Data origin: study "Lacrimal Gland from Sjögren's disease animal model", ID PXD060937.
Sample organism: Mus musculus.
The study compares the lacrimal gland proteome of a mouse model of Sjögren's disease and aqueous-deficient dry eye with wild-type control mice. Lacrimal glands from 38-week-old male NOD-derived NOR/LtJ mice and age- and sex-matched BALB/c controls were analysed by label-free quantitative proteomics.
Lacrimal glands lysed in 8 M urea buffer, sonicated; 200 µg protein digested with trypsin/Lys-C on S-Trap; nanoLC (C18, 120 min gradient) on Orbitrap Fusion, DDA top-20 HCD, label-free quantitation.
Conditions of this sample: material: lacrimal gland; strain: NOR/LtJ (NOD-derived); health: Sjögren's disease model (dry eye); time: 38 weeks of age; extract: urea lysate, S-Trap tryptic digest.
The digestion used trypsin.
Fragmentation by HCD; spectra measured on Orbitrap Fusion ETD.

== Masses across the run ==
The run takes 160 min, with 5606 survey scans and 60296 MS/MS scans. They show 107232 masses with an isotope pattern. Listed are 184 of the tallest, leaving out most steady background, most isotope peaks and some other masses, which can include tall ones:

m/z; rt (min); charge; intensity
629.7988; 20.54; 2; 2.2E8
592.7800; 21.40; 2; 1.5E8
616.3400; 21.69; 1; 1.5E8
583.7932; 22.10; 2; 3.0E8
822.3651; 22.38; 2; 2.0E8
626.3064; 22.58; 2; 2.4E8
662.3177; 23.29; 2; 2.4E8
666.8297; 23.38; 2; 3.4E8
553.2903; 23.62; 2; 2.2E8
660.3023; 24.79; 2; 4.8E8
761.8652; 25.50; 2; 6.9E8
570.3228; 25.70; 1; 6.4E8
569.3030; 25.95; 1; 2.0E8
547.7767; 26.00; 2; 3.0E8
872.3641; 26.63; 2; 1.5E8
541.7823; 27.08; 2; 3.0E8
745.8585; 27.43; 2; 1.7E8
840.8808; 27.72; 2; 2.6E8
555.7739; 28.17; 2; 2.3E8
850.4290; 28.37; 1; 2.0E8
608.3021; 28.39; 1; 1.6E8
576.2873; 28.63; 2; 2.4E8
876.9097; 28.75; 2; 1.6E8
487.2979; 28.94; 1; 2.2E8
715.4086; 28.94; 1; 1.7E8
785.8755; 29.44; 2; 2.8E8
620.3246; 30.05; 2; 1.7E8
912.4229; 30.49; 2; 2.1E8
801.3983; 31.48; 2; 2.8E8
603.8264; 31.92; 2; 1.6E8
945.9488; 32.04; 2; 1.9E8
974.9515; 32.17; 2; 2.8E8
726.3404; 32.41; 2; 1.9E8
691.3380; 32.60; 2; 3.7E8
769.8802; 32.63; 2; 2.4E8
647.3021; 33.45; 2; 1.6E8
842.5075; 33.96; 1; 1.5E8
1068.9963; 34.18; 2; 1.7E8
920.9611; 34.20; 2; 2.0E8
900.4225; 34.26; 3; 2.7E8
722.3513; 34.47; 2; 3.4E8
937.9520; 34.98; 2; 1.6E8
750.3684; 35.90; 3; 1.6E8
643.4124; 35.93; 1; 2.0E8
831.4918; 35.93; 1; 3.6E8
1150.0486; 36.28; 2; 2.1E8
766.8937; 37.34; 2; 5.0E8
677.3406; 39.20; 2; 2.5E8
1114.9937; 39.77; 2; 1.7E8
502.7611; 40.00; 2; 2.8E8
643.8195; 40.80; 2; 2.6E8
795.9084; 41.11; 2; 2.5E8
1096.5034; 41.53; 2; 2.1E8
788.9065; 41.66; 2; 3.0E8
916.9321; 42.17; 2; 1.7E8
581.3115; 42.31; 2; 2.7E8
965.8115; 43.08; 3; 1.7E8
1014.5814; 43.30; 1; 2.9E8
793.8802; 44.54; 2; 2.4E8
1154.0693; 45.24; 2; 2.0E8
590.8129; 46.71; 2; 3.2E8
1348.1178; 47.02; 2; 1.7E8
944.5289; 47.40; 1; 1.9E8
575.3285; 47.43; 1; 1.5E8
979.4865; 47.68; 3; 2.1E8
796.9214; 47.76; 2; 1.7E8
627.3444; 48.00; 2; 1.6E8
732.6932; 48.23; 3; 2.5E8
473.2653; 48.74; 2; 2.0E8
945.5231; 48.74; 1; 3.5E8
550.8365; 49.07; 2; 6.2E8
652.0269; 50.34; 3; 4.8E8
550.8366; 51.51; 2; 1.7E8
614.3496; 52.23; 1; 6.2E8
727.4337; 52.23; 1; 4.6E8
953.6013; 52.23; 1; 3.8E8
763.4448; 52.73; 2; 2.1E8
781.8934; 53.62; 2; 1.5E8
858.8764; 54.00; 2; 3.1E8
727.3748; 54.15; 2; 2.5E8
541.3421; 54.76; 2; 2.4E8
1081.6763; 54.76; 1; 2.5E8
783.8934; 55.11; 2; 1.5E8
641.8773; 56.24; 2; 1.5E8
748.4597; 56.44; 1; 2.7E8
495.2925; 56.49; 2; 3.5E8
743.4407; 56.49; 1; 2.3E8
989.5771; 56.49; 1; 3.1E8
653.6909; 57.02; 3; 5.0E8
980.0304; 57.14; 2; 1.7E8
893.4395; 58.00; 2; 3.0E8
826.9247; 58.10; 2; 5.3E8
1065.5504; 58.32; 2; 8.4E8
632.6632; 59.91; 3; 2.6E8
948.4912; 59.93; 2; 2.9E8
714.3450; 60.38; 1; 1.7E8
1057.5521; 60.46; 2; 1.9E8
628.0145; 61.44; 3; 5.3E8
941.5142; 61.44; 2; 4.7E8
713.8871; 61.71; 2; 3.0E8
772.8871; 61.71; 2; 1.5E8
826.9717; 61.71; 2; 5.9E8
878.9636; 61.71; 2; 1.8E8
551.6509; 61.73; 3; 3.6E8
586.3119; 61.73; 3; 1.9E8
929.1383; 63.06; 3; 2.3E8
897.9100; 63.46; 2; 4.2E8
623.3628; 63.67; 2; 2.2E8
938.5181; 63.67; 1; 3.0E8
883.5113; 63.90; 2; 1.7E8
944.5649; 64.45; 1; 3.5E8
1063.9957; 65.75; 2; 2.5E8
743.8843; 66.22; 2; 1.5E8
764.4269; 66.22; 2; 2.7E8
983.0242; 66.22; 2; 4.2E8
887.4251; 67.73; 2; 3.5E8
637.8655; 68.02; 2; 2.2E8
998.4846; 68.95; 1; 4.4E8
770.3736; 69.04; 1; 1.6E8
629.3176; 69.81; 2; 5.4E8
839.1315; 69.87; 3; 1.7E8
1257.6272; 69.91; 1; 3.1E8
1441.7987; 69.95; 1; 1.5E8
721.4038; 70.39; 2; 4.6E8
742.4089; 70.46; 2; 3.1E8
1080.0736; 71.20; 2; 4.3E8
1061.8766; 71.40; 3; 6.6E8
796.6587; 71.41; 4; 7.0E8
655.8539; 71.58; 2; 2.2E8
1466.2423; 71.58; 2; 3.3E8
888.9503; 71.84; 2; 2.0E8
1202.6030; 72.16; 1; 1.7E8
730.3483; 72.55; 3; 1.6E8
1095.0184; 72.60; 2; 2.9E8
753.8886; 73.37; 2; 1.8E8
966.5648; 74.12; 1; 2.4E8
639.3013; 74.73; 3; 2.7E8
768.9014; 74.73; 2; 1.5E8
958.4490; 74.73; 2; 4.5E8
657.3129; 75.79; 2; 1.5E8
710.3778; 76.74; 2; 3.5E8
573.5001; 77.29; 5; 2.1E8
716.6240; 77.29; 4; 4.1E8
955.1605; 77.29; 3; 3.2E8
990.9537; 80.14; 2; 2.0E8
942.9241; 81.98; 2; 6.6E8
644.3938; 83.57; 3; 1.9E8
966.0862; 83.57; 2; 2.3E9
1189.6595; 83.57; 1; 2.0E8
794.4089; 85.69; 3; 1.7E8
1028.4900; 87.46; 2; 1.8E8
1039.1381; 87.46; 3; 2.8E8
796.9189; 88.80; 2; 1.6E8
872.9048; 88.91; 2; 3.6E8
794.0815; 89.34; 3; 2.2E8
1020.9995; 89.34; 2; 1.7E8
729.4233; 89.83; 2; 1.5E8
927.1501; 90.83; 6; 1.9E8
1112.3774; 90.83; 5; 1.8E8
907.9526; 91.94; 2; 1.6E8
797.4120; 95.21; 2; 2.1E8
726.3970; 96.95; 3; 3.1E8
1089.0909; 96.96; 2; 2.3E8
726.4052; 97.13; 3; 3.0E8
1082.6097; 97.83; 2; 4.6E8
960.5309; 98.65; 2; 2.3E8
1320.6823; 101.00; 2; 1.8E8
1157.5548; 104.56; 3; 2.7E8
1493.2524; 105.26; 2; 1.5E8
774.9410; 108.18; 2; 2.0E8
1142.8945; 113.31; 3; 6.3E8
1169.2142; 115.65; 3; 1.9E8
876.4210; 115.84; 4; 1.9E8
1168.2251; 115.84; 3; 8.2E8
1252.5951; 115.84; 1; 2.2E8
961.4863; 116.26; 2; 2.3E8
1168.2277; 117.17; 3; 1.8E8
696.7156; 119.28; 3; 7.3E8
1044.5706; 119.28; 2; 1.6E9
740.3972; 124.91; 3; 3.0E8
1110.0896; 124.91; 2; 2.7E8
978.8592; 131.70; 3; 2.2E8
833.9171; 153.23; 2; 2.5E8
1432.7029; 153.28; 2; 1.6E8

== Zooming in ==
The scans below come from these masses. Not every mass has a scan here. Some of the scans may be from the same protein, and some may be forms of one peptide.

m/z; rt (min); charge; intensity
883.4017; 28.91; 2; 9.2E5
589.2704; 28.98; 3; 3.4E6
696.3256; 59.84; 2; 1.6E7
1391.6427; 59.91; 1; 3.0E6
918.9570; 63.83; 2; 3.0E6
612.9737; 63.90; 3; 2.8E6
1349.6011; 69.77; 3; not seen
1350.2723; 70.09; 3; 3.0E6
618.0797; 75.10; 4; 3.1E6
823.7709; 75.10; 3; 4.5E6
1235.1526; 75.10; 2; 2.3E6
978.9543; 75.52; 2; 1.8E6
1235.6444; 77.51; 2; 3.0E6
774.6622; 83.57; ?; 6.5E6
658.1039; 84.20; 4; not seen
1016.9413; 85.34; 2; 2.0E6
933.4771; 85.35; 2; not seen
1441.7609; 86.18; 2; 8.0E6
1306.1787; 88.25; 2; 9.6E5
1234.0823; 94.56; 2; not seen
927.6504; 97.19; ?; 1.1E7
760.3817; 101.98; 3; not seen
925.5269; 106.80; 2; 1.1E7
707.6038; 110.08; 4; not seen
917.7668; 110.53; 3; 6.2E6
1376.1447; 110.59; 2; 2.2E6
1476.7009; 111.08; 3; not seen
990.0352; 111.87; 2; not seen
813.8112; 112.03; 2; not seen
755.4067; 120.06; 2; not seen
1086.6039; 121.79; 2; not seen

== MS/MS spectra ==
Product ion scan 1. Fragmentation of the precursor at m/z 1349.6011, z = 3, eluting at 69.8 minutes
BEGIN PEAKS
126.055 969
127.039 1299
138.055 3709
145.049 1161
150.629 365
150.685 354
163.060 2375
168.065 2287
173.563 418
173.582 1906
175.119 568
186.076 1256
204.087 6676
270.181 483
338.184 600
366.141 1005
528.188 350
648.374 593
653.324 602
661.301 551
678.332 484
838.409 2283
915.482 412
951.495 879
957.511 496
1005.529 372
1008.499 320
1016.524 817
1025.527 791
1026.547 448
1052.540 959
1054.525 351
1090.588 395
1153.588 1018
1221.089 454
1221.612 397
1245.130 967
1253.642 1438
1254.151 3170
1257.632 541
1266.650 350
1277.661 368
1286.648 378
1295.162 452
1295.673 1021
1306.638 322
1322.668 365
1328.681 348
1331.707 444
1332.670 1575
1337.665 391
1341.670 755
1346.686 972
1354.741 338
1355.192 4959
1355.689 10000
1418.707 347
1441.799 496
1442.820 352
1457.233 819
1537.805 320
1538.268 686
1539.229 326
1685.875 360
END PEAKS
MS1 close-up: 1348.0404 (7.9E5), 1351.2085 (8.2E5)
Top candidate: GLVMNYPHITN[+1540.5285]LTTLGQSVEYR (0.90)
Source protein: Carboxypeptidase D (Cpd, O89001)
Peak identities: HexNAc fragment (138.055); HexNAc-2H2O (168.065); y1 (175.119); HexNAc-H2O (186.076); HexNAc (204.087); b3 (270.181); y2 (338.184); HexHexNAc (366.141); Hex2HexNAc (528.188); y5 (653.324); b6-NH3 (661.301); b6 (678.332); y7 (838.409); y8 (951.495); b9-NH3 (1008.499); b9 (1025.527); y9 (1052.540); y10 (1153.588); Y0++ (1253.642); Y0++ M+1 (1254.151); Y1++ (1355.192); Y1++ M+1 (1355.689)

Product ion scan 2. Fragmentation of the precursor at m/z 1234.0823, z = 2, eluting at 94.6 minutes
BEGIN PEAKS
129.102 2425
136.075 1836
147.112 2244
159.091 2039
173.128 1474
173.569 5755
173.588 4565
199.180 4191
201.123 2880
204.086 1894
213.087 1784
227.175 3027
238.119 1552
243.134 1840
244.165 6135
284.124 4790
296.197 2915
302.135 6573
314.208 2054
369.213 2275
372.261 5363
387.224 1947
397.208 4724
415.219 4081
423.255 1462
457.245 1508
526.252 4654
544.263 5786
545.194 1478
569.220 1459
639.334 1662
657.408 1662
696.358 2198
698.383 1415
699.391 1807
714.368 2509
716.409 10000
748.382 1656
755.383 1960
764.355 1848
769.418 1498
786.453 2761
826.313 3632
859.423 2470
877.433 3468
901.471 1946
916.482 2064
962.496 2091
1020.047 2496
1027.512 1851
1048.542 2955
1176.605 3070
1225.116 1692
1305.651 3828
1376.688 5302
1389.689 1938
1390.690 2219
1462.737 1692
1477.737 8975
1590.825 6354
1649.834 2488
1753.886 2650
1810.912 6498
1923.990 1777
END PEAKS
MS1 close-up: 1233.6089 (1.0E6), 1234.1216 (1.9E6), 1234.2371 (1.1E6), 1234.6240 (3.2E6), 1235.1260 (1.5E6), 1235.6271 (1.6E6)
Top candidate: LSC[+45.9877]QPMLSVDDFQLQPPVTFR (0.60)
Source protein: Nucleoplasmin-3 (Npm3, Q9CPP0), if the peptide is right
Peak identities: a2 (173.128); b2 (201.123); y6-NH3 (699.391); y6 (716.409); y12 (1462.737)

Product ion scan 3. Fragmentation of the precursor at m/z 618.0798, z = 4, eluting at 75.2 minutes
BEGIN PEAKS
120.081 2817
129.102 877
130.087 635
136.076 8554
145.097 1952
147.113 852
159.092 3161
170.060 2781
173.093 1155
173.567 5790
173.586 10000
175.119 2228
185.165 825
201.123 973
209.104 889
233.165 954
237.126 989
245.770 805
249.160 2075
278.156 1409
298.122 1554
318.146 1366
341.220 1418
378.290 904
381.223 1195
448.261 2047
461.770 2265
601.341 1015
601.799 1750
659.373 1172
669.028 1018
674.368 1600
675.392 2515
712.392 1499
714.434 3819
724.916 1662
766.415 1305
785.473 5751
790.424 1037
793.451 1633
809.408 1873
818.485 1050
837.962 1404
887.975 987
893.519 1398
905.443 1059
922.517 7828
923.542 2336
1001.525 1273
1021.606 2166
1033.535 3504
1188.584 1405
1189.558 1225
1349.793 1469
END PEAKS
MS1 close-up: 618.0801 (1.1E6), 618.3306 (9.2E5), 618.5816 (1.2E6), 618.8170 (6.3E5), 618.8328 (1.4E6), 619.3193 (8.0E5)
Top candidate: ATYLNSFSHVGTGIVHAINNVVR (0.99)
Source protein: Collagen alpha-2(VI) chain (Col6a2, Q02788)
Peak identities: imm. F (120.081); imm. Y (136.076); a2 (145.097); b2 (173.093); y1 (175.119); internal HA (209.104); b3-H2O (318.146); y8++ (461.770); y5 (601.341); y19+++ (674.368); y13++ (675.392); y6 (714.434); y14++ (724.916); y21+++ (766.415); y7 (785.473); y15++ (793.451); y8 (922.517); y9 (1021.606); y13 (1349.793)

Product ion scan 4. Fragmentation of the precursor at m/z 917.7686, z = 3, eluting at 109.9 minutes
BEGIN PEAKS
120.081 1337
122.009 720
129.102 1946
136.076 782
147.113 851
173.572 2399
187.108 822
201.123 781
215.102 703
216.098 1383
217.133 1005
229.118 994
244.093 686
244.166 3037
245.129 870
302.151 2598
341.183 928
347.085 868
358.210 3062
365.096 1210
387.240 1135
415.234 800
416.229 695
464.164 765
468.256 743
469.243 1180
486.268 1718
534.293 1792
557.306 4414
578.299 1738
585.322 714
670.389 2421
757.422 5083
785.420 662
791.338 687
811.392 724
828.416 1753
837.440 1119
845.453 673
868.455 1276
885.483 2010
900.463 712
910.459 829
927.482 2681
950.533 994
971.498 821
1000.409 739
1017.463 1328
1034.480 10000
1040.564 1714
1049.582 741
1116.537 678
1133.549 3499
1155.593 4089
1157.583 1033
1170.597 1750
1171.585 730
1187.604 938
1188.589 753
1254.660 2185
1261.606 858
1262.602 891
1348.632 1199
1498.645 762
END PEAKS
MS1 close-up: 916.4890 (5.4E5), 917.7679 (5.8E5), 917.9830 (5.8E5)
Top candidate: IKDVENEVLDVC[+45.9877]SQVC[+45.9877]QSLAQNPK (0.99)
Source protein: Predicted gene 12888 (Gm12888, Q3UW77)
Peak identities: y1-H2O (129.102); y1 (147.113); internal DV-CO (187.108); internal SL (201.123); internal DV (215.102); internal SQ (216.098); internal VE (229.118); internal EN (244.093); y2 (244.166); y3-NH3 (341.183); internal C[+45.9877]SQ-H2O (347.085); y3 (358.210); internal C[+45.9877]SQ (365.096); internal VC[+45.9877]SQ (464.164); y4-H2O (468.256); y4-NH3 (469.243); y4 (486.268); y5 (557.306); b10++ (578.299); b5 (585.322); y6 (670.389); y7 (757.422); b7-NH3 (811.392); b7 (828.416); y8-NH3 (868.455); y8 (885.483); b8-NH3 (910.459); b8 (927.482); y9 (1034.480); b9 (1040.564); y10 (1133.549); b10 (1155.593); b11 (1254.660); y11 (1261.606); y11 M+1 (1262.602); y12 (1348.632)

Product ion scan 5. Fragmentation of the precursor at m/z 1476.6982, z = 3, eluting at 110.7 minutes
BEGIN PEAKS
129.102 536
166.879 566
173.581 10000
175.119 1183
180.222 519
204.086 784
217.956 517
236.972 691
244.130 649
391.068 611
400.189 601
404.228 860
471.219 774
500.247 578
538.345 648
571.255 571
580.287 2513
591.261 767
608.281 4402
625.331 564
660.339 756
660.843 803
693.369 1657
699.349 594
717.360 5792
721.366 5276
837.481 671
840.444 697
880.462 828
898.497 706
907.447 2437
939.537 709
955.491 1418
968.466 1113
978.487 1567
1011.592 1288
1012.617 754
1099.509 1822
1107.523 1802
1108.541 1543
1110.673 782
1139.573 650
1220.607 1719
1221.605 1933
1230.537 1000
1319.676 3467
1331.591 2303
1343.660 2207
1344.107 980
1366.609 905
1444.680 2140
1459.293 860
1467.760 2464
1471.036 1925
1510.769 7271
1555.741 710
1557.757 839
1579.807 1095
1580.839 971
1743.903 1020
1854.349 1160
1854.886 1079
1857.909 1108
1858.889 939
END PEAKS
Top candidate: AAEQAHLWAELVFLYDKYEEYDNAIITMMNHPTDAWK as its M+1 isotope (0.95); else AAEQAHLWAELVFLYDKYEEYDN[+0.9840]AIITMMNHPTDAWK (0.05)
Source protein: Clathrin heavy chain 1 (Cltc, Q68FD5)
Peak identities (first sequence): y1-H2O (129.102); a3 (244.130); b4 (400.189); y3 (404.228); b5 (471.219); internal PTDAW (571.255); a6 (580.287); b6-NH3 (591.261); b6 (608.281); b12++ (660.339); b12++ M+1 (660.843); a7 (693.369); y6-H2O (699.349); y6 (717.360); b7 (721.366); b8 (907.447); y8 (968.466); b9 (978.487); y9 (1099.509); b10 (1107.523); b19++ (1139.573); b11 (1220.607); b11 M+1 (1221.605); y10 (1230.537); b12 (1319.676); y11 (1331.591); y12 (1444.680); y13 (1557.757); b14 (1579.807); b16 (1857.909)

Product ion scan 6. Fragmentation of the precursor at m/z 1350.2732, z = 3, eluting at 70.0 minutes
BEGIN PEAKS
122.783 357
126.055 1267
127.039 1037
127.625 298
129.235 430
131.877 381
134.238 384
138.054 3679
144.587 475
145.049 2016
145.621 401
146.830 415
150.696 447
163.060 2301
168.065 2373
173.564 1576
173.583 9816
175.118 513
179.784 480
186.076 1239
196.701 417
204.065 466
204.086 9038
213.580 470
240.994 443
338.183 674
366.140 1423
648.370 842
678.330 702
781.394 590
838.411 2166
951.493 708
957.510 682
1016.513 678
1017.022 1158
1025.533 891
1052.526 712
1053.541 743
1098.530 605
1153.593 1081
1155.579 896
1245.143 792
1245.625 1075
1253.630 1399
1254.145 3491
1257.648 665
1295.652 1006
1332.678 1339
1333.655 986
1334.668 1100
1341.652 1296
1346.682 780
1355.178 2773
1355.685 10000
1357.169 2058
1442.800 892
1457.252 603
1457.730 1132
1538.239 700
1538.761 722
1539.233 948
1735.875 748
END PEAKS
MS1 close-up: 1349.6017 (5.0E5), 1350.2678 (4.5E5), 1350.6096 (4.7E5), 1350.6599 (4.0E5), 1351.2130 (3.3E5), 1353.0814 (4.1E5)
Top candidate: GLVMNYPHITN[+1540.5285]LTTLGQSVEYR as its M+2 isotope (0.90)
Source protein: Carboxypeptidase D (Cpd, O89001)
Peak identities: HexNAc fragment (138.054); HexNAc-2H2O (168.065); y1 (175.118); HexNAc-H2O (186.076); HexNAc (204.086); y2 (338.183); HexHexNAc (366.140); b6 (678.330); y6 (781.394); y7 (838.411); y8 (951.493); b9 (1025.533); y9 (1052.526); y18++ (1053.541); y10 (1153.593); Y0++ (1253.630); Y1++ (1355.178); Y1++ M+1 (1355.685); b14-NH3 (1538.761)

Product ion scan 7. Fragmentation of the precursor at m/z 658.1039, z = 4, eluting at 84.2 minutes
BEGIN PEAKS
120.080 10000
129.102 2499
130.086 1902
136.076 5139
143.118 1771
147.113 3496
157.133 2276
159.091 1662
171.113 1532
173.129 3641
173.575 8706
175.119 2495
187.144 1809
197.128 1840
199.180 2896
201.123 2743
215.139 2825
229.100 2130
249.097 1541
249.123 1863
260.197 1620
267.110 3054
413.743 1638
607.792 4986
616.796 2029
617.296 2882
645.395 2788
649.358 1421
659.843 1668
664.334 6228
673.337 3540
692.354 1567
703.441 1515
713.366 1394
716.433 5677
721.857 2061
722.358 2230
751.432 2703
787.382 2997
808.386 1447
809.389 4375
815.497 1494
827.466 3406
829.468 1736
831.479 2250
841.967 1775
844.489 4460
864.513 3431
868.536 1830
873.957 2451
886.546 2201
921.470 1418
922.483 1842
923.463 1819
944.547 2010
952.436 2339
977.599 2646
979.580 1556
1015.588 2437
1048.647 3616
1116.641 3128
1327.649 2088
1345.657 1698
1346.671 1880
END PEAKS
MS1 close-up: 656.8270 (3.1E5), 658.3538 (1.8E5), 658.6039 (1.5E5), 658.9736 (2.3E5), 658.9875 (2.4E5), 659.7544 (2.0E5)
Top candidate: AVAWLHDHAGSSIPMLVQAANSLLK (0.90)
Source protein: von Willebrand factor A domain-containing protein 5A (Vwa5a, Q99KC8)
Peak identities: y1-H2O (129.102); y1-NH3 (130.086); a2 (143.118); y1 (147.113); imm. W (159.091); b2 (171.113); y3++ (187.144); y2 (260.197); y8-H2O++ (413.743); b12-H2O++ (607.792); b12++ (616.796); b12++ M+1 (617.296); y6 (645.395); b13-H2O++ (664.334); b13++ (673.337); y7 (716.433); b14++ (721.857); b14++ M+1 (722.358); b15++ (787.382); y8-NH3 (827.466); y17-NH3++ (841.967); y8 (844.489); b13-H2O (1327.649); b13 (1345.657); b13 M+1 (1346.671)

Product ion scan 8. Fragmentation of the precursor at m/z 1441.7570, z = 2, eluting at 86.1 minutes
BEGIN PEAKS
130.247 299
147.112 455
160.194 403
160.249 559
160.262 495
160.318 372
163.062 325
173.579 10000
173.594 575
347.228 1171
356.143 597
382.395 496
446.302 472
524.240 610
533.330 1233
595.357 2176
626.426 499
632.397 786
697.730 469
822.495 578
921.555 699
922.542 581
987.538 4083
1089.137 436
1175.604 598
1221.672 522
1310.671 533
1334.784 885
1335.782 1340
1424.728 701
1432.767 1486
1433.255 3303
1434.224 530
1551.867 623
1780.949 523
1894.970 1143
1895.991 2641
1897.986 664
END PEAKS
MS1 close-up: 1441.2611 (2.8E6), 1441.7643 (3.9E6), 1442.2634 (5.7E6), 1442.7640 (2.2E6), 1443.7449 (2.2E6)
Top candidate: RPLIDQVVQ[+0.9840]TALSETQDPEEVSVTVK (0.55); else RPLIDQVVQTALSETQ[+0.9840]DPEEVSVTVK (0.20)
Source protein: Clathrin heavy chain 1 (Cltc, Q68FD5), if the peptide is right
Peak identities (first sequence): y1 (147.112); y3 (347.228); y4 (446.302); y5 (533.330); b5 (595.357); y6 (632.397); b7 (822.495); b8 (921.555); y9 (987.538); b21++ (1175.604); b24-NH3++ (1310.671); b12 (1335.782); precursor-H2O++ (1432.767); precursor-NH3++ (1433.255); b14 (1551.867); b16 (1780.949); b17 (1895.991)

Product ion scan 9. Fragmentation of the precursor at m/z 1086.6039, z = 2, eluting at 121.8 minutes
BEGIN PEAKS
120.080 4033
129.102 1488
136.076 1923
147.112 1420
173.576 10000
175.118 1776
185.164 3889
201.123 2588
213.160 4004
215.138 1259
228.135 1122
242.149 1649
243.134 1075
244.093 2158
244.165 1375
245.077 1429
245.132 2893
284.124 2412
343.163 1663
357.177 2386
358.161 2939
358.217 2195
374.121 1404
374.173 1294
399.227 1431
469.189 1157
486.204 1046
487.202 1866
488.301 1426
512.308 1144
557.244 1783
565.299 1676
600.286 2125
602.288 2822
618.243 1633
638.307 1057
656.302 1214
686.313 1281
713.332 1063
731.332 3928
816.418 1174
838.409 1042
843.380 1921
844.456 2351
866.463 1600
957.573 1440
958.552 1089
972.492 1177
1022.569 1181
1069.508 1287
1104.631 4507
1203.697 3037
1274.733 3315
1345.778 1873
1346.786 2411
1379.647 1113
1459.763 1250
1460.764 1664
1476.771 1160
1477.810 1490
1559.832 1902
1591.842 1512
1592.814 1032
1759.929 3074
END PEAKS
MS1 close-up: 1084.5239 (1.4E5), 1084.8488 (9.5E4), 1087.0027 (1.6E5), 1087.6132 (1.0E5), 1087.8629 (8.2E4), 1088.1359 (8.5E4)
Top candidate: LVLSPADMAAVFINLEDLIK (0.99)
Source protein: Guanine nucleotide exchange factor VAV2 (Vav2, Q60992)
Peak identities: imm. F (120.080); y1-H2O (129.102); y1 (147.112); a2 (185.164); b2 (213.160); internal AAV (242.149); internal PAD (284.124); internal NLE (357.177); internal LED (358.161); internal PADMA (486.204); y4 (488.301); y9 (1104.631); y10 (1203.697); y11 (1274.733); y12 (1345.778); y12 M+1 (1346.786); y14 (1591.842); y16 (1759.929)

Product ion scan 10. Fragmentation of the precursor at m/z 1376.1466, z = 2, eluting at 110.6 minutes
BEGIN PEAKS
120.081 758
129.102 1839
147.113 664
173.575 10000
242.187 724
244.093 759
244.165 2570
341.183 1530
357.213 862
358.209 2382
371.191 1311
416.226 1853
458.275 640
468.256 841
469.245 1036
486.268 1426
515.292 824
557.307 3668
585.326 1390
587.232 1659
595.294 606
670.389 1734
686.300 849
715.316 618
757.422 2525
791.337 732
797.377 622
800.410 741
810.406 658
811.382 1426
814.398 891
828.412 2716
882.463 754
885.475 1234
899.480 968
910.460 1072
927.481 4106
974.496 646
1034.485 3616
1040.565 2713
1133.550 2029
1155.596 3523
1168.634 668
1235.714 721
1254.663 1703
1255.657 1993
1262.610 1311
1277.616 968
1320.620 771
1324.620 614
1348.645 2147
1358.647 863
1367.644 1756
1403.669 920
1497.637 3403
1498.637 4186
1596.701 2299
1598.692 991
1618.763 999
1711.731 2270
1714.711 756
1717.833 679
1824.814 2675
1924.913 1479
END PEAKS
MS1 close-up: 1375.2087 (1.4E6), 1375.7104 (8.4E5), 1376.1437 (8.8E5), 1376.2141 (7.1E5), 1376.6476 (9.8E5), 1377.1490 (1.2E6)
Same neutral mass as scan 4, at another charge. The peaks in common include scan 4's y4, y5, y6, y7, y8, y9, y10 and y12.
Top candidate: IKDVENEVLDVC[+45.9877]SQVC[+45.9877]QSLAQNPK (0.99)
Source protein: Predicted gene 12888 (Gm12888, Q3UW77)
Peak identities: y1-H2O (129.102); y1 (147.113); b2 (242.187); internal EN (244.093); y2 (244.165); y3-NH3 (341.183); b3 (357.213); y3 (358.209); y4-H2O (468.256); y4-NH3 (469.245); y4 (486.268); y5 (557.307); b5 (585.326); y6 (670.389); y7 (757.422); b7-H2O (810.406); b7-NH3 (811.382); b7 (828.412); y8 (885.475); a8 (899.480); b8-NH3 (910.460); b8 (927.481); y9 (1034.485); b9 (1040.565); y10 (1133.550); b10 (1155.596); b11 (1254.663); b11 M+1 (1255.657); y12 (1348.645); precursor-NH3++ (1367.644); b12 (1403.669); y13 (1497.637); y13 M+1 (1498.637); y14 (1596.701); b14 (1618.763); y15 (1711.731); b15 (1717.833); y16 (1824.814)

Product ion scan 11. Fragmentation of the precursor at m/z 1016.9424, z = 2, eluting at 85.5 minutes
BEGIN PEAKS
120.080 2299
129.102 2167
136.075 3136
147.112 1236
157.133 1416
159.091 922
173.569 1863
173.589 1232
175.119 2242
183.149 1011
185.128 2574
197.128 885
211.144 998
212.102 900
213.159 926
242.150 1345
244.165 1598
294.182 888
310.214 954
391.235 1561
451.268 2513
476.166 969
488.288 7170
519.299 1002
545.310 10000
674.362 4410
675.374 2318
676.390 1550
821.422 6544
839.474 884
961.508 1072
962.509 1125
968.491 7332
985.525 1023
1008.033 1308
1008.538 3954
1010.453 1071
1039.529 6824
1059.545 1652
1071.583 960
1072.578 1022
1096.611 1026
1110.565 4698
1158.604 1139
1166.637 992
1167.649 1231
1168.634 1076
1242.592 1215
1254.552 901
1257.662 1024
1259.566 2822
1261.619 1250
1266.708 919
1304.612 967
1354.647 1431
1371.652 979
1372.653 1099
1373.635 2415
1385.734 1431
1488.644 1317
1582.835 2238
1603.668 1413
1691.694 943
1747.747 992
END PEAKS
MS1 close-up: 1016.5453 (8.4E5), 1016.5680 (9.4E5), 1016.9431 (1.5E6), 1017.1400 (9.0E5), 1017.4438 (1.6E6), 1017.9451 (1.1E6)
Top candidate: LATGSDDNC[+45.9877]AAFFEGPPFK (0.99)
Source protein: WD repeat-containing protein 1 (Wdr1, O88342)
Peak identities: imm. F (120.080); y1-H2O (129.102); y1 (147.112); a2 (157.133); b2 (185.128); y2 (294.182); y3 (391.235); y4 (488.288); y5 (545.310); y7 (821.422); y8 (968.491); y9 (1039.529); y10 (1110.565); y11 (1259.566); y13 (1488.644); y14 (1603.668)

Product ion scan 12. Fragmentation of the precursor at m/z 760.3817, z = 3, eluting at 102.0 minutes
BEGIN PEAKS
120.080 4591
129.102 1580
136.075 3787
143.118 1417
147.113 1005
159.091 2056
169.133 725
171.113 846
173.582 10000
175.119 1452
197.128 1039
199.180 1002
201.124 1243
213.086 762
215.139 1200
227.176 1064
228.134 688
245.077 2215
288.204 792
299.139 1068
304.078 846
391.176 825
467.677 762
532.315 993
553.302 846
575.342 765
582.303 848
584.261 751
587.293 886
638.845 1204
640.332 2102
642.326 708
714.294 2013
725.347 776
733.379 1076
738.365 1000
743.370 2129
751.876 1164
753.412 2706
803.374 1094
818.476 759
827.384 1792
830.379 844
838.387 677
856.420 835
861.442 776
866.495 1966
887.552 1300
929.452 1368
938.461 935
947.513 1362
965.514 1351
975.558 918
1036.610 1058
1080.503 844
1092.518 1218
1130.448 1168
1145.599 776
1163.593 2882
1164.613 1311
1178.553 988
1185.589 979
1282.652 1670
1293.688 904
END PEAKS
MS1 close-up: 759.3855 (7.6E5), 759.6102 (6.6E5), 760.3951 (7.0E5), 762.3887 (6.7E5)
Top candidate: AVPTGDVEDLPC[+45.9877]GLLLSSVGYK (0.90)
Source protein: NADPH:adrenodoxin oxidoreductase, mitochondrial (Fdxr, Q61578)
Peak identities: y1-H2O (129.102); imm. Y (136.075); a2 (143.118); y1 (147.113); b2 (171.113); internal PC[+45.9877]G (304.078); y5 (553.302); b7 (640.332); y7 (753.412); y16-NH3++ (861.442); y8 (866.495); y10 (1036.610); y11 (1185.589); y12 (1282.652)

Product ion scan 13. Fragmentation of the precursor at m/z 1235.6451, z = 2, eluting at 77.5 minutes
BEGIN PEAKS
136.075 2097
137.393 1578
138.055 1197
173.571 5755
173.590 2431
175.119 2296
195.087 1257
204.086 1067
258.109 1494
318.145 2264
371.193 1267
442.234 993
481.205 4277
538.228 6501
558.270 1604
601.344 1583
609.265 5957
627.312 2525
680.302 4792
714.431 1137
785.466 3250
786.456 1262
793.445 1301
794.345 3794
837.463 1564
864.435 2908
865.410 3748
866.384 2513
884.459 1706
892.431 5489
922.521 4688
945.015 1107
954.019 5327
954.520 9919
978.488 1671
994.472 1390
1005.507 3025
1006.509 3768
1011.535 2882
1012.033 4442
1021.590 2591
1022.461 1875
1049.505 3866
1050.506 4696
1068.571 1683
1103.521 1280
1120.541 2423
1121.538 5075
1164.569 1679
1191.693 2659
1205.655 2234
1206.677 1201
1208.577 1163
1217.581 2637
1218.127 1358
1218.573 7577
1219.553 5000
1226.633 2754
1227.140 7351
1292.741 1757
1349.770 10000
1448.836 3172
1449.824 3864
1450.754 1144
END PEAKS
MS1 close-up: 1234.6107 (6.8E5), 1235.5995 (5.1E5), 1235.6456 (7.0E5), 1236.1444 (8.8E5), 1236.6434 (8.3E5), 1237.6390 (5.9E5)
Compared with scan 3, this peptide measures about 0.99 Da heavier. The peaks in common include scan 3's y1, y5, y6, y7, y8, y9, y13 and y15++.
Top candidate: ATYLN[+0.9840]SFSHVGTGIVHAINNVVR (0.95)
Source protein: Collagen alpha-2(VI) chain (Col6a2, Q02788)
Peak identities: imm. Y (136.075); y1 (175.119); b3-H2O (318.145); y5 (601.344); y6 (714.431); y7 (785.466); y15++ (793.445); y8 (922.521); y18-H2O++ (945.015); y18++ (954.019); y18++ M+1 (954.520); a9 (994.472); y19++ (1011.535); y19++ M+1 (1012.033); y9 (1021.590); b9 (1022.461); b20++ (1049.505); b10-H2O (1103.521); b10 (1121.538); y11 (1191.693); precursor-H2O++ (1226.633); precursor-NH3++ (1227.140); y12 (1292.741); y13 (1349.770); y14 (1448.836)

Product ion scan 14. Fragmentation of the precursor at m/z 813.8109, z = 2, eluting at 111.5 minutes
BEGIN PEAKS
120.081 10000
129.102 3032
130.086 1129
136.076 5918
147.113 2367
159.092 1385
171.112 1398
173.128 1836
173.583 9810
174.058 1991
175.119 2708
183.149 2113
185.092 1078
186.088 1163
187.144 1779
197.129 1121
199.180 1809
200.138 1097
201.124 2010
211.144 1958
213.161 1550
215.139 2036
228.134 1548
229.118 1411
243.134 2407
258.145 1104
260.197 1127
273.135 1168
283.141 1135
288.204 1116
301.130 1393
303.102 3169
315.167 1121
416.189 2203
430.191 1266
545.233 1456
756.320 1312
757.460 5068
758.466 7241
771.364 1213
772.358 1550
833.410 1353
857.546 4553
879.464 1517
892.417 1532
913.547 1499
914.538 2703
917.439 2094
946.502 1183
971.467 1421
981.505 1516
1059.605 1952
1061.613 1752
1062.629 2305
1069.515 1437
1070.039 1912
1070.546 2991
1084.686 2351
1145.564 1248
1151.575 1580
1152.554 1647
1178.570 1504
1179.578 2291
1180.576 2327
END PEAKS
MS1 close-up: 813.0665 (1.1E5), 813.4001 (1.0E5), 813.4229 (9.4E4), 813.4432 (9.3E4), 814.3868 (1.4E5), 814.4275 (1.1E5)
Top candidate: none found

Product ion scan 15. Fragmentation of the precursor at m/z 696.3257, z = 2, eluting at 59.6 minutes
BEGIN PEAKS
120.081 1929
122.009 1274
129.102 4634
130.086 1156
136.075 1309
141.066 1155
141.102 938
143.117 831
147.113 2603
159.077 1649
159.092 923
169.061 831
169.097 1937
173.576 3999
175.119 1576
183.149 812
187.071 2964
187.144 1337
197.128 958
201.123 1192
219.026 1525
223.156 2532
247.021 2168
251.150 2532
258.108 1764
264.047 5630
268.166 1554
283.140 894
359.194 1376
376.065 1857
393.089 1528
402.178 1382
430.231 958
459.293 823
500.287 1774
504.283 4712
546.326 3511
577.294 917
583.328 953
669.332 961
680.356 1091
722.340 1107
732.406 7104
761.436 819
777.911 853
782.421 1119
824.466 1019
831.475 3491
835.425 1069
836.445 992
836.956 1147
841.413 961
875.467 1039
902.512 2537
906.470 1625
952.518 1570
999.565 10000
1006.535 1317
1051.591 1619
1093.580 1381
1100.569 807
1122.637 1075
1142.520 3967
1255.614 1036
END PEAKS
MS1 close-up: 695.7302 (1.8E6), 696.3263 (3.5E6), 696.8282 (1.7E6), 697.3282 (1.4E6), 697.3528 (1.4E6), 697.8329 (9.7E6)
Top candidate: C[+45.9877]NEPAVWSQLAK (0.99)
Source protein: Clathrin heavy chain 1 (Cltc, Q68FD5)
Peak identities: a1 (122.009); y1-H2O (129.102); y1-NH3 (130.086); y1 (147.113); imm. W (159.092); y2-NH3 (201.123); b2-NH3 (247.021); b2 (264.047); internal PAV (268.166); b3-NH3 (376.065); b3 (393.089); internal WSQ (402.178); y4 (459.293); y9++ (500.287); y5 (546.326); y6 (732.406); y7 (831.475); y8 (902.512); y9 (999.565)

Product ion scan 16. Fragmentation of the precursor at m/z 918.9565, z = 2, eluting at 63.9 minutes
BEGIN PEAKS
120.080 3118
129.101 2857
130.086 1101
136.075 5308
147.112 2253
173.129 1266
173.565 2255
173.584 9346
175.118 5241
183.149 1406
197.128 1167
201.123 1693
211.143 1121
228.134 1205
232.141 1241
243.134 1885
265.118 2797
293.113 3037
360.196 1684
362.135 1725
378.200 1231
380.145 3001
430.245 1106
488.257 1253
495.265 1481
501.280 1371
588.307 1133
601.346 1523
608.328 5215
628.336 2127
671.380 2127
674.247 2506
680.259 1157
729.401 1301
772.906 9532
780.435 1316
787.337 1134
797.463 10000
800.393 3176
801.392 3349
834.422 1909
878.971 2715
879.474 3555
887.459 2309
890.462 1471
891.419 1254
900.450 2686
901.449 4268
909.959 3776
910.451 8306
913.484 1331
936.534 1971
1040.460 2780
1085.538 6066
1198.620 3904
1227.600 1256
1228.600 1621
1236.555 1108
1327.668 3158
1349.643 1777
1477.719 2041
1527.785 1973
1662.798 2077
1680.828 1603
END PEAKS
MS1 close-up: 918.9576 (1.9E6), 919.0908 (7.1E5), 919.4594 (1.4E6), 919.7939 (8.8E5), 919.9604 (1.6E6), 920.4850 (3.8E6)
Top candidate: YESLELC[+45.9877]RPVLQQGR (0.99)
Source protein: Clathrin heavy chain 1 (Cltc, Q68FD5)
Peak identities: imm. Y (136.075); internal SL-CO (173.129); y1 (175.118); internal PV (197.128); internal SL (201.123); y2 (232.141); internal LE (243.134); a2 (265.118); b2 (293.113); y3 (360.196); b3-H2O (362.135); b3 (380.145); y4 (488.257); y5 (601.346); y10++ (608.328); y12++ (729.401); y13++ (772.906); y7-NH3 (780.435); y7 (797.463); precursor-H2O++ (909.959); precursor-NH3++ (910.451); y8-NH3 (936.534); b8 (1040.460); y9-NH3 (1085.538); y10-NH3 (1198.620); b10 (1236.555); y11-NH3 (1327.668); b11 (1349.643); b12 (1477.719); y13-NH3 (1527.785); b14 (1662.798)

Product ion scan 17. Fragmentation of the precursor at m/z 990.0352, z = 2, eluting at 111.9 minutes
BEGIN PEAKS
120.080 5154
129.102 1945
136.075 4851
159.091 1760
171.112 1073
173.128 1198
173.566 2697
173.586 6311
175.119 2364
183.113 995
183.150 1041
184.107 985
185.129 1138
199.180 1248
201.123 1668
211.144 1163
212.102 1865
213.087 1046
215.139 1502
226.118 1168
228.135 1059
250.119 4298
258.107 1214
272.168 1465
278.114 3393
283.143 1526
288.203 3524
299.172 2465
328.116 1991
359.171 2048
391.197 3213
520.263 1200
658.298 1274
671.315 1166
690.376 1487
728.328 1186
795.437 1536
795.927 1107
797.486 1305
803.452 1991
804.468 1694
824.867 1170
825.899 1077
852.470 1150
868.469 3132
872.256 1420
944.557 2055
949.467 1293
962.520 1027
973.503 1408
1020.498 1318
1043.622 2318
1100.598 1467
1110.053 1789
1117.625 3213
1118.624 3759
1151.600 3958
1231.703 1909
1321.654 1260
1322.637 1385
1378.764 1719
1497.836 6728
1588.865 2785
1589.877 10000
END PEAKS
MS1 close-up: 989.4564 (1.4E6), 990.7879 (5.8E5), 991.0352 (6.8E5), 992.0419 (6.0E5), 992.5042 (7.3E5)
Top candidate: NYLPNFIQSVLSSIDLR (0.90)
Source protein: Phosphoglucomutase-like protein 5 (Pgm5, Q8BZF8)
Peak identities: imm. F (120.080); imm. Y (136.075); y1 (175.119); a2 (250.119); b2 (278.114); y2 (288.203); internal PNF (359.171); b3 (391.197); y6 (690.376); y7 (803.452); y10-NH3 (1100.598); y10 (1117.625); y10 M+1 (1118.624); y14 (1588.865)

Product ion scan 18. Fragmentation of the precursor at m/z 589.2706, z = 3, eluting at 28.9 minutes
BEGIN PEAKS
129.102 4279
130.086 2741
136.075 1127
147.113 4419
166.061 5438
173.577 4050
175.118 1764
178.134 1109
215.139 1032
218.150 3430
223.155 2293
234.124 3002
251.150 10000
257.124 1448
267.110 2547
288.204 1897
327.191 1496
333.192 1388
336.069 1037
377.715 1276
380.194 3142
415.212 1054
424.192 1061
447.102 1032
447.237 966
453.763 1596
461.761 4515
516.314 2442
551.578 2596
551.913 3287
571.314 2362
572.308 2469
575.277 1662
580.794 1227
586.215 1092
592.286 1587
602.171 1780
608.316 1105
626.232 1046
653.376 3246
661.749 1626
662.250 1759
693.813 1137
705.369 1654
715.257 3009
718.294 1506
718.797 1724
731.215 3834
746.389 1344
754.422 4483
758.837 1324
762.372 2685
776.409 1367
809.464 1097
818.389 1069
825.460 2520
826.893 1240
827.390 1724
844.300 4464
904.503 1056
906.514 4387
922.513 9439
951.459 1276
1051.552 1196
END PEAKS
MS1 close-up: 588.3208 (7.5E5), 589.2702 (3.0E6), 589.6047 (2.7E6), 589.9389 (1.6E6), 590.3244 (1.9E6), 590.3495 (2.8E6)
Top candidate: IHEGC[+45.9877]EEPATHNALAK (0.99)
Source protein: Clathrin heavy chain 1 (Cltc, Q68FD5)
Peak identities: y1-H2O (129.102); y1-NH3 (130.086); y1 (147.113); y2 (218.150); a2 (223.155); b2 (251.150); internal HE (267.110); y6++ (327.191); internal EGC[+45.9877] (336.069); y7++ (377.715); b3 (380.194); internal ATHN (424.192); y9++ (461.761); y5 (516.314); y15+++ (551.578); y15+++ M+1 (551.913); b5 (586.215); internal PATHNA (592.286); y6 (653.376); y13++ (693.813); b6 (715.257); b13++ (718.294); b13++ M+1 (718.797); y7 (754.422); y8 (825.460); b7 (844.300); y9-H2O (904.503); y9 (922.513); y10 (1051.552)

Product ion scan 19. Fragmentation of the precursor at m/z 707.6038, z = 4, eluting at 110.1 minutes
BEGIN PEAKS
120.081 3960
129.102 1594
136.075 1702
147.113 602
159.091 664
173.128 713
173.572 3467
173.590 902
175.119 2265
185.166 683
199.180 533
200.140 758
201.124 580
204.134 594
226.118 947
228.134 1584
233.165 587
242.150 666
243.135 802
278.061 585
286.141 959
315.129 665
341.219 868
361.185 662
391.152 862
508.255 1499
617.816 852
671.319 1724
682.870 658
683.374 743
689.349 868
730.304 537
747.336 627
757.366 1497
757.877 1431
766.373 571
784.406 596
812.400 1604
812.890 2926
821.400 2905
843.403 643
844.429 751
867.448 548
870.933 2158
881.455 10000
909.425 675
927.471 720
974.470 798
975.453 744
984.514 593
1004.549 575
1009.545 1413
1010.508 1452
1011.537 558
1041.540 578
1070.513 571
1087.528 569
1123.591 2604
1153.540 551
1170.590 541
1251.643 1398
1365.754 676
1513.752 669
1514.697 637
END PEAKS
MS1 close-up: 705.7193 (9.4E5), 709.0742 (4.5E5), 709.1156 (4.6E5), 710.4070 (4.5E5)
Top candidate: GDLENAFLNLVQC[+45.9877]IQNKPLYFADR (0.99)
Source protein: Annexin A2 (Anxa2, P07356)
Peak identities: imm. F (120.081); imm. Y (136.075); y1 (175.119); internal LN-CO (200.140); internal LN (228.134); internal IQ (242.150); internal LE (243.135); b3 (286.141); internal ENA (315.129); internal LNL (341.219); y3 (361.185); y4 (508.255); y10-NH3++ (617.816); y5 (671.319); y11++ (682.870); y11++ M+1 (683.374); b7-NH3 (730.304); b7 (747.336); y12++ (757.366); y6 (784.406); y13-H2O++ (812.400); y13-NH3++ (812.890); y13++ (821.400); b8-NH3 (843.403); y14++ (870.933); y7 (881.455); y15++ (927.471); b9 (974.470); y16++ (984.514); y8 (1009.545); b10-NH3 (1070.513); b10 (1087.528); y9 (1123.591); y10 (1251.643); y12 (1513.752)

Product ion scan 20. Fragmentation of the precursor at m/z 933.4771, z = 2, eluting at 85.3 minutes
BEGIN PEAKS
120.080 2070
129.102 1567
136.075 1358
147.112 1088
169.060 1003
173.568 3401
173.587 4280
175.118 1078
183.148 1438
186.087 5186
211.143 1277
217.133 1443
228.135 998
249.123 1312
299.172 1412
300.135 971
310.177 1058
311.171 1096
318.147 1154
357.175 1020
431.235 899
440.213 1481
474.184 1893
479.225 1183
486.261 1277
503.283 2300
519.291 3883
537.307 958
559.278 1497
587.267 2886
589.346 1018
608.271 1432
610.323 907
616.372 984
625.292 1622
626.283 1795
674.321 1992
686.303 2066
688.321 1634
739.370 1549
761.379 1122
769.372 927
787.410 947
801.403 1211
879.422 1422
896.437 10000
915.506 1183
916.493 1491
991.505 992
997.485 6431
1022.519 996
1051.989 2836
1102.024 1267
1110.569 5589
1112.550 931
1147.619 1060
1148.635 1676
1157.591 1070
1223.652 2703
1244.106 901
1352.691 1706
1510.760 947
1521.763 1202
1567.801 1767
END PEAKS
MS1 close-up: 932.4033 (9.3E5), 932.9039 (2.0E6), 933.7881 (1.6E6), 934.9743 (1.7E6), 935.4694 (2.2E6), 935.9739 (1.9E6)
Top candidate: ANLGGTEILTPLC[+45.9877]NIYK (0.99)
Source protein: von Willebrand factor A domain-containing protein 5A (Vwa5a, Q99KC8)
Peak identities: y1-H2O (129.102); imm. Y (136.075); y1 (147.112); b2-NH3 (169.060); internal PL-CO (183.148); b2 (186.087); internal PL (211.143); internal NL (228.135); b3 (299.172); y2 (310.177); internal PLC[+45.9877]N (474.184); y4-H2O (519.291); y4 (537.307); internal PLC[+45.9877]NI (587.267); b7-H2O (625.292); b7-NH3 (626.283); y5 (686.303); b8-NH3 (739.370); y7-NH3 (879.422); y7 (896.437); y8 (997.485); y9 (1110.569); y10 (1223.652); y11 (1352.691); y13 (1510.760); y14 (1567.801)

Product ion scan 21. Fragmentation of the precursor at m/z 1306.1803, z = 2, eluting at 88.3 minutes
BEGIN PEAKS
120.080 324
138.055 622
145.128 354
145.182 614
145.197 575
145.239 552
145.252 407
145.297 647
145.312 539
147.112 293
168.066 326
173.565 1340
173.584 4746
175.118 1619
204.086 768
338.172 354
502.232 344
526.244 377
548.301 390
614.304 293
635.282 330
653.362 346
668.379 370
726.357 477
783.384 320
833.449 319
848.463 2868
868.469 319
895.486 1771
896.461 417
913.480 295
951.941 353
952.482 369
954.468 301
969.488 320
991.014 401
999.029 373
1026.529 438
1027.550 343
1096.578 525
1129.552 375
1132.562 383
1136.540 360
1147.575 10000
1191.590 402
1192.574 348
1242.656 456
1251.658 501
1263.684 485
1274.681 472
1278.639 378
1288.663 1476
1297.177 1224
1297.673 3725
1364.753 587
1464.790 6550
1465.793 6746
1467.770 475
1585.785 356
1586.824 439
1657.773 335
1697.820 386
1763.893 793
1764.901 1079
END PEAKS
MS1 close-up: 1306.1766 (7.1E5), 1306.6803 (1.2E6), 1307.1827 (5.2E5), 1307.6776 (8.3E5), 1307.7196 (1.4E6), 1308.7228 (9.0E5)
Top candidate: EMIQLPGTRPILDPSDFLGLQDR (0.90)
Source protein: NADPH:adrenodoxin oxidoreductase, mitochondrial (Fdxr, Q61578)
Peak identities: imm. F (120.080); y1 (175.118); b4 (502.232); y7 (848.463); y16-NH3++ (913.480); y18++ (999.029); b9 (1026.529); y10-H2O (1129.552); y10 (1147.575); precursor-H2O++ (1297.177); precursor-NH3++ (1297.673); b13 (1464.790); b13 M+1 (1465.793); b16 (1763.893); b16 M+1 (1764.901)

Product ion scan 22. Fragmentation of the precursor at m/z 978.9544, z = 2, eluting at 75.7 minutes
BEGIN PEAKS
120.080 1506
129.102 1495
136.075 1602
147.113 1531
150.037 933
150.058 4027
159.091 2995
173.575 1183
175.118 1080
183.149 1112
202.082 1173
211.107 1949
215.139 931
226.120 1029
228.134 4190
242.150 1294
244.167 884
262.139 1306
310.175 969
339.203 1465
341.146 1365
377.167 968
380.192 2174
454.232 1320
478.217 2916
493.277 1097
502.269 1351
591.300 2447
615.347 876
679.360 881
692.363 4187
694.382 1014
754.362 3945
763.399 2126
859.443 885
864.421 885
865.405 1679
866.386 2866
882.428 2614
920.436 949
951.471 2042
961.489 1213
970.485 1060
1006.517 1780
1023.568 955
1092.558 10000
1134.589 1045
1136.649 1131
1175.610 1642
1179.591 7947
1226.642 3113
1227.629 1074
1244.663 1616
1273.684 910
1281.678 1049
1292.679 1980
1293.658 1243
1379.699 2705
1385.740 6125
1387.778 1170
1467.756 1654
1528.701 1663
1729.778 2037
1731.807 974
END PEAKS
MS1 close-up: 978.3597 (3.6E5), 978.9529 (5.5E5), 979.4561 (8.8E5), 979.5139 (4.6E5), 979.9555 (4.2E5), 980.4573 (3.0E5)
Top candidate: VQSNC[+45.9877]SLSPIQYLTDDK (0.99)
Source protein: von Willebrand factor A domain-containing protein 5A (Vwa5a, Q99KC8)
Peak identities: y1-H2O (129.102); imm. Y (136.075); y1 (147.113); internal SN (202.082); b2-NH3 (211.107); internal LT (215.139); b2 (228.134); internal IQ (242.150); y2 (262.139); internal PIQ (339.203); y3 (377.167); y4 (478.217); internal PIQY (502.269); y5 (591.300); internal PIQYL (615.347); y6 (754.362); y7-H2O (864.421); y7 (882.428); y9 (1092.558); y10 (1179.591); y11 (1292.679); y12 (1379.699); y13 (1528.701); y15 (1729.778)

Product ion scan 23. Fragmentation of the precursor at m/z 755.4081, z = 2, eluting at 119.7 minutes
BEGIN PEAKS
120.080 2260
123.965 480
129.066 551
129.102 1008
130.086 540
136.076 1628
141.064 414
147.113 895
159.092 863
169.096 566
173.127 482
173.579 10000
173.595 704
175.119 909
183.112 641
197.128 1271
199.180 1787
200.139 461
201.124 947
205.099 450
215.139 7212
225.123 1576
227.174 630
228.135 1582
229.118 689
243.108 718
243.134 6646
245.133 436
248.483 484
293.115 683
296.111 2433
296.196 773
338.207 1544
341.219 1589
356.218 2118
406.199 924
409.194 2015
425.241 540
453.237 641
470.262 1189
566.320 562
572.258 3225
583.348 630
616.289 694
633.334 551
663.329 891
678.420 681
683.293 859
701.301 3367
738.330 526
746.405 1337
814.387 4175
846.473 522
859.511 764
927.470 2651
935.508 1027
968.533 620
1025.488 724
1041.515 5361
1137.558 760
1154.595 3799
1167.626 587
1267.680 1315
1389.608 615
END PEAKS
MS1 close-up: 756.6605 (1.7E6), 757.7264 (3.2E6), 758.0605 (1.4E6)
Top candidate: ELLLNLIEYLC[+45.9877]K (0.99)
Source protein: Carboxypeptidase D (Cpd, O89001)
Peak identities: y1-H2O (129.102); y1-NH3 (130.086); imm. Y (136.076); y1 (147.113); internal LL-CO (199.180); internal LN-CO (200.139); a2 (215.139); b2-H2O (225.123); internal LL (227.174); internal LN (228.135); b2 (243.134); internal EY (293.115); y2 (296.111); b3-H2O (338.207); internal LLN (341.219); b3 (356.218); internal IEY (406.199); y3 (409.194); internal NLIE (470.262); b5-NH3 (566.320); y4 (572.258); b5 (583.348); b6-H2O (678.420); y5-H2O (683.293); y5 (701.301); precursor-H2O++ (746.405); y6 (814.387); y7 (927.470); y8 (1041.515); y9 (1154.595); y10 (1267.680)

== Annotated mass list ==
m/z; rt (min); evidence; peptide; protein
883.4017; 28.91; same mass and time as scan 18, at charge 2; IHEGC[+45.9877]EEPATHNALAK; Cltc
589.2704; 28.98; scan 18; IHEGC[+45.9877]EEPATHNALAK; Cltc
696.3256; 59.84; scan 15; C[+45.9877]NEPAVWSQLAK; Cltc
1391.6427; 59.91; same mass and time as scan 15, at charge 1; C[+45.9877]NEPAVWSQLAK; Cltc
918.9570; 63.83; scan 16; YESLELC[+45.9877]RPVLQQGR; Cltc
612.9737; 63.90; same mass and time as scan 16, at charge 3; YESLELC[+45.9877]RPVLQQGR; Cltc
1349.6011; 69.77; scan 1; GLVMNYPHITN[+1540.5285]LTTLGQSVEYR; Cpd
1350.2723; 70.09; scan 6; GLVMNYPHITN[+1540.5285]LTTLGQSVEYR as its M+2 isotope; Cpd
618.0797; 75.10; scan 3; ATYLNSFSHVGTGIVHAINNVVR; Col6a2
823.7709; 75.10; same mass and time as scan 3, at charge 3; ATYLNSFSHVGTGIVHAINNVVR; Col6a2
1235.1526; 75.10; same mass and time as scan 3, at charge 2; ATYLNSFSHVGTGIVHAINNVVR; Col6a2
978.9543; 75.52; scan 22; VQSNC[+45.9877]SLSPIQYLTDDK; Vwa5a
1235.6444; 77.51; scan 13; ATYLN[+0.9840]SFSHVGTGIVHAINNVVR; Col6a2
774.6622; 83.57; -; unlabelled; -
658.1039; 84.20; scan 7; AVAWLHDHAGSSIPMLVQAANSLLK; Vwa5a
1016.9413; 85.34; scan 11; LATGSDDNC[+45.9877]AAFFEGPPFK; Wdr1
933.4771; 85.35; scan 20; ANLGGTEILTPLC[+45.9877]NIYK; Vwa5a
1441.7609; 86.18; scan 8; RPLIDQVVQ[+0.9840]TALSETQDPEEVSVTVK (uncertain); Cltc, if the peptide is right
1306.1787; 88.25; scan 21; EMIQLPGTRPILDPSDFLGLQDR; Fdxr
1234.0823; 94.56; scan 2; LSC[+45.9877]QPMLSVDDFQLQPPVTFR (uncertain); Npm3, if the peptide is right
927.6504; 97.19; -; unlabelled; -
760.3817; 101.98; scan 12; AVPTGDVEDLPC[+45.9877]GLLLSSVGYK; Fdxr
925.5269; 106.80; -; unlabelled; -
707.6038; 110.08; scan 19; GDLENAFLNLVQC[+45.9877]IQNKPLYFADR; Anxa2
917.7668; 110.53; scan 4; IKDVENEVLDVC[+45.9877]SQVC[+45.9877]QSLAQNPK; Predicted gene 12888 (Q3UW77)
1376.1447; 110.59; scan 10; IKDVENEVLDVC[+45.9877]SQVC[+45.9877]QSLAQNPK; Predicted gene 12888 (Q3UW77)
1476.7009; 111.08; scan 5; AAEQAHLWAELVFLYDKYEEYDNAIITMMNHPTDAWK as its M+1 isotope; Cltc
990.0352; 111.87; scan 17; NYLPNFIQSVLSSIDLR; Pgm5
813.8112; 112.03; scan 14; unlabelled; -
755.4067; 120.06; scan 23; ELLLNLIEYLC[+45.9877]K; Cpd
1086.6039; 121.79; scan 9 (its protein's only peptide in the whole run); LVLSPADMAAVFINLEDLIK; Vav2 (rests on one peptide)

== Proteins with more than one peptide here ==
- Scans 1, 6 and 23: 2 peptides of Carboxypeptidase D (Cpd, O89001). These scans cover residues 571-582 and 942-963 of its 1377 residues.
- Scans 5, 15, 16 and 18: 4 peptides of Clathrin heavy chain 1 (Cltc, Q68FD5). These scans cover residues 430-444, 866-881, 1102-1113 and 1351-1387 of its 1675 residues. Scan 8 may belong here too.
- Scans 7, 20 and 22: 3 peptides of von Willebrand factor A domain-containing protein 5A (Vwa5a, Q99KC8). These scans cover residues 195-211, 362-378 and 759-783 of its 793 residues.
- Scans 12 and 21: 2 peptides of NADPH:adrenodoxin oxidoreductase, mitochondrial (Fdxr, Q61578). These scans cover residues 246-268 and 345-366 of its 494 residues.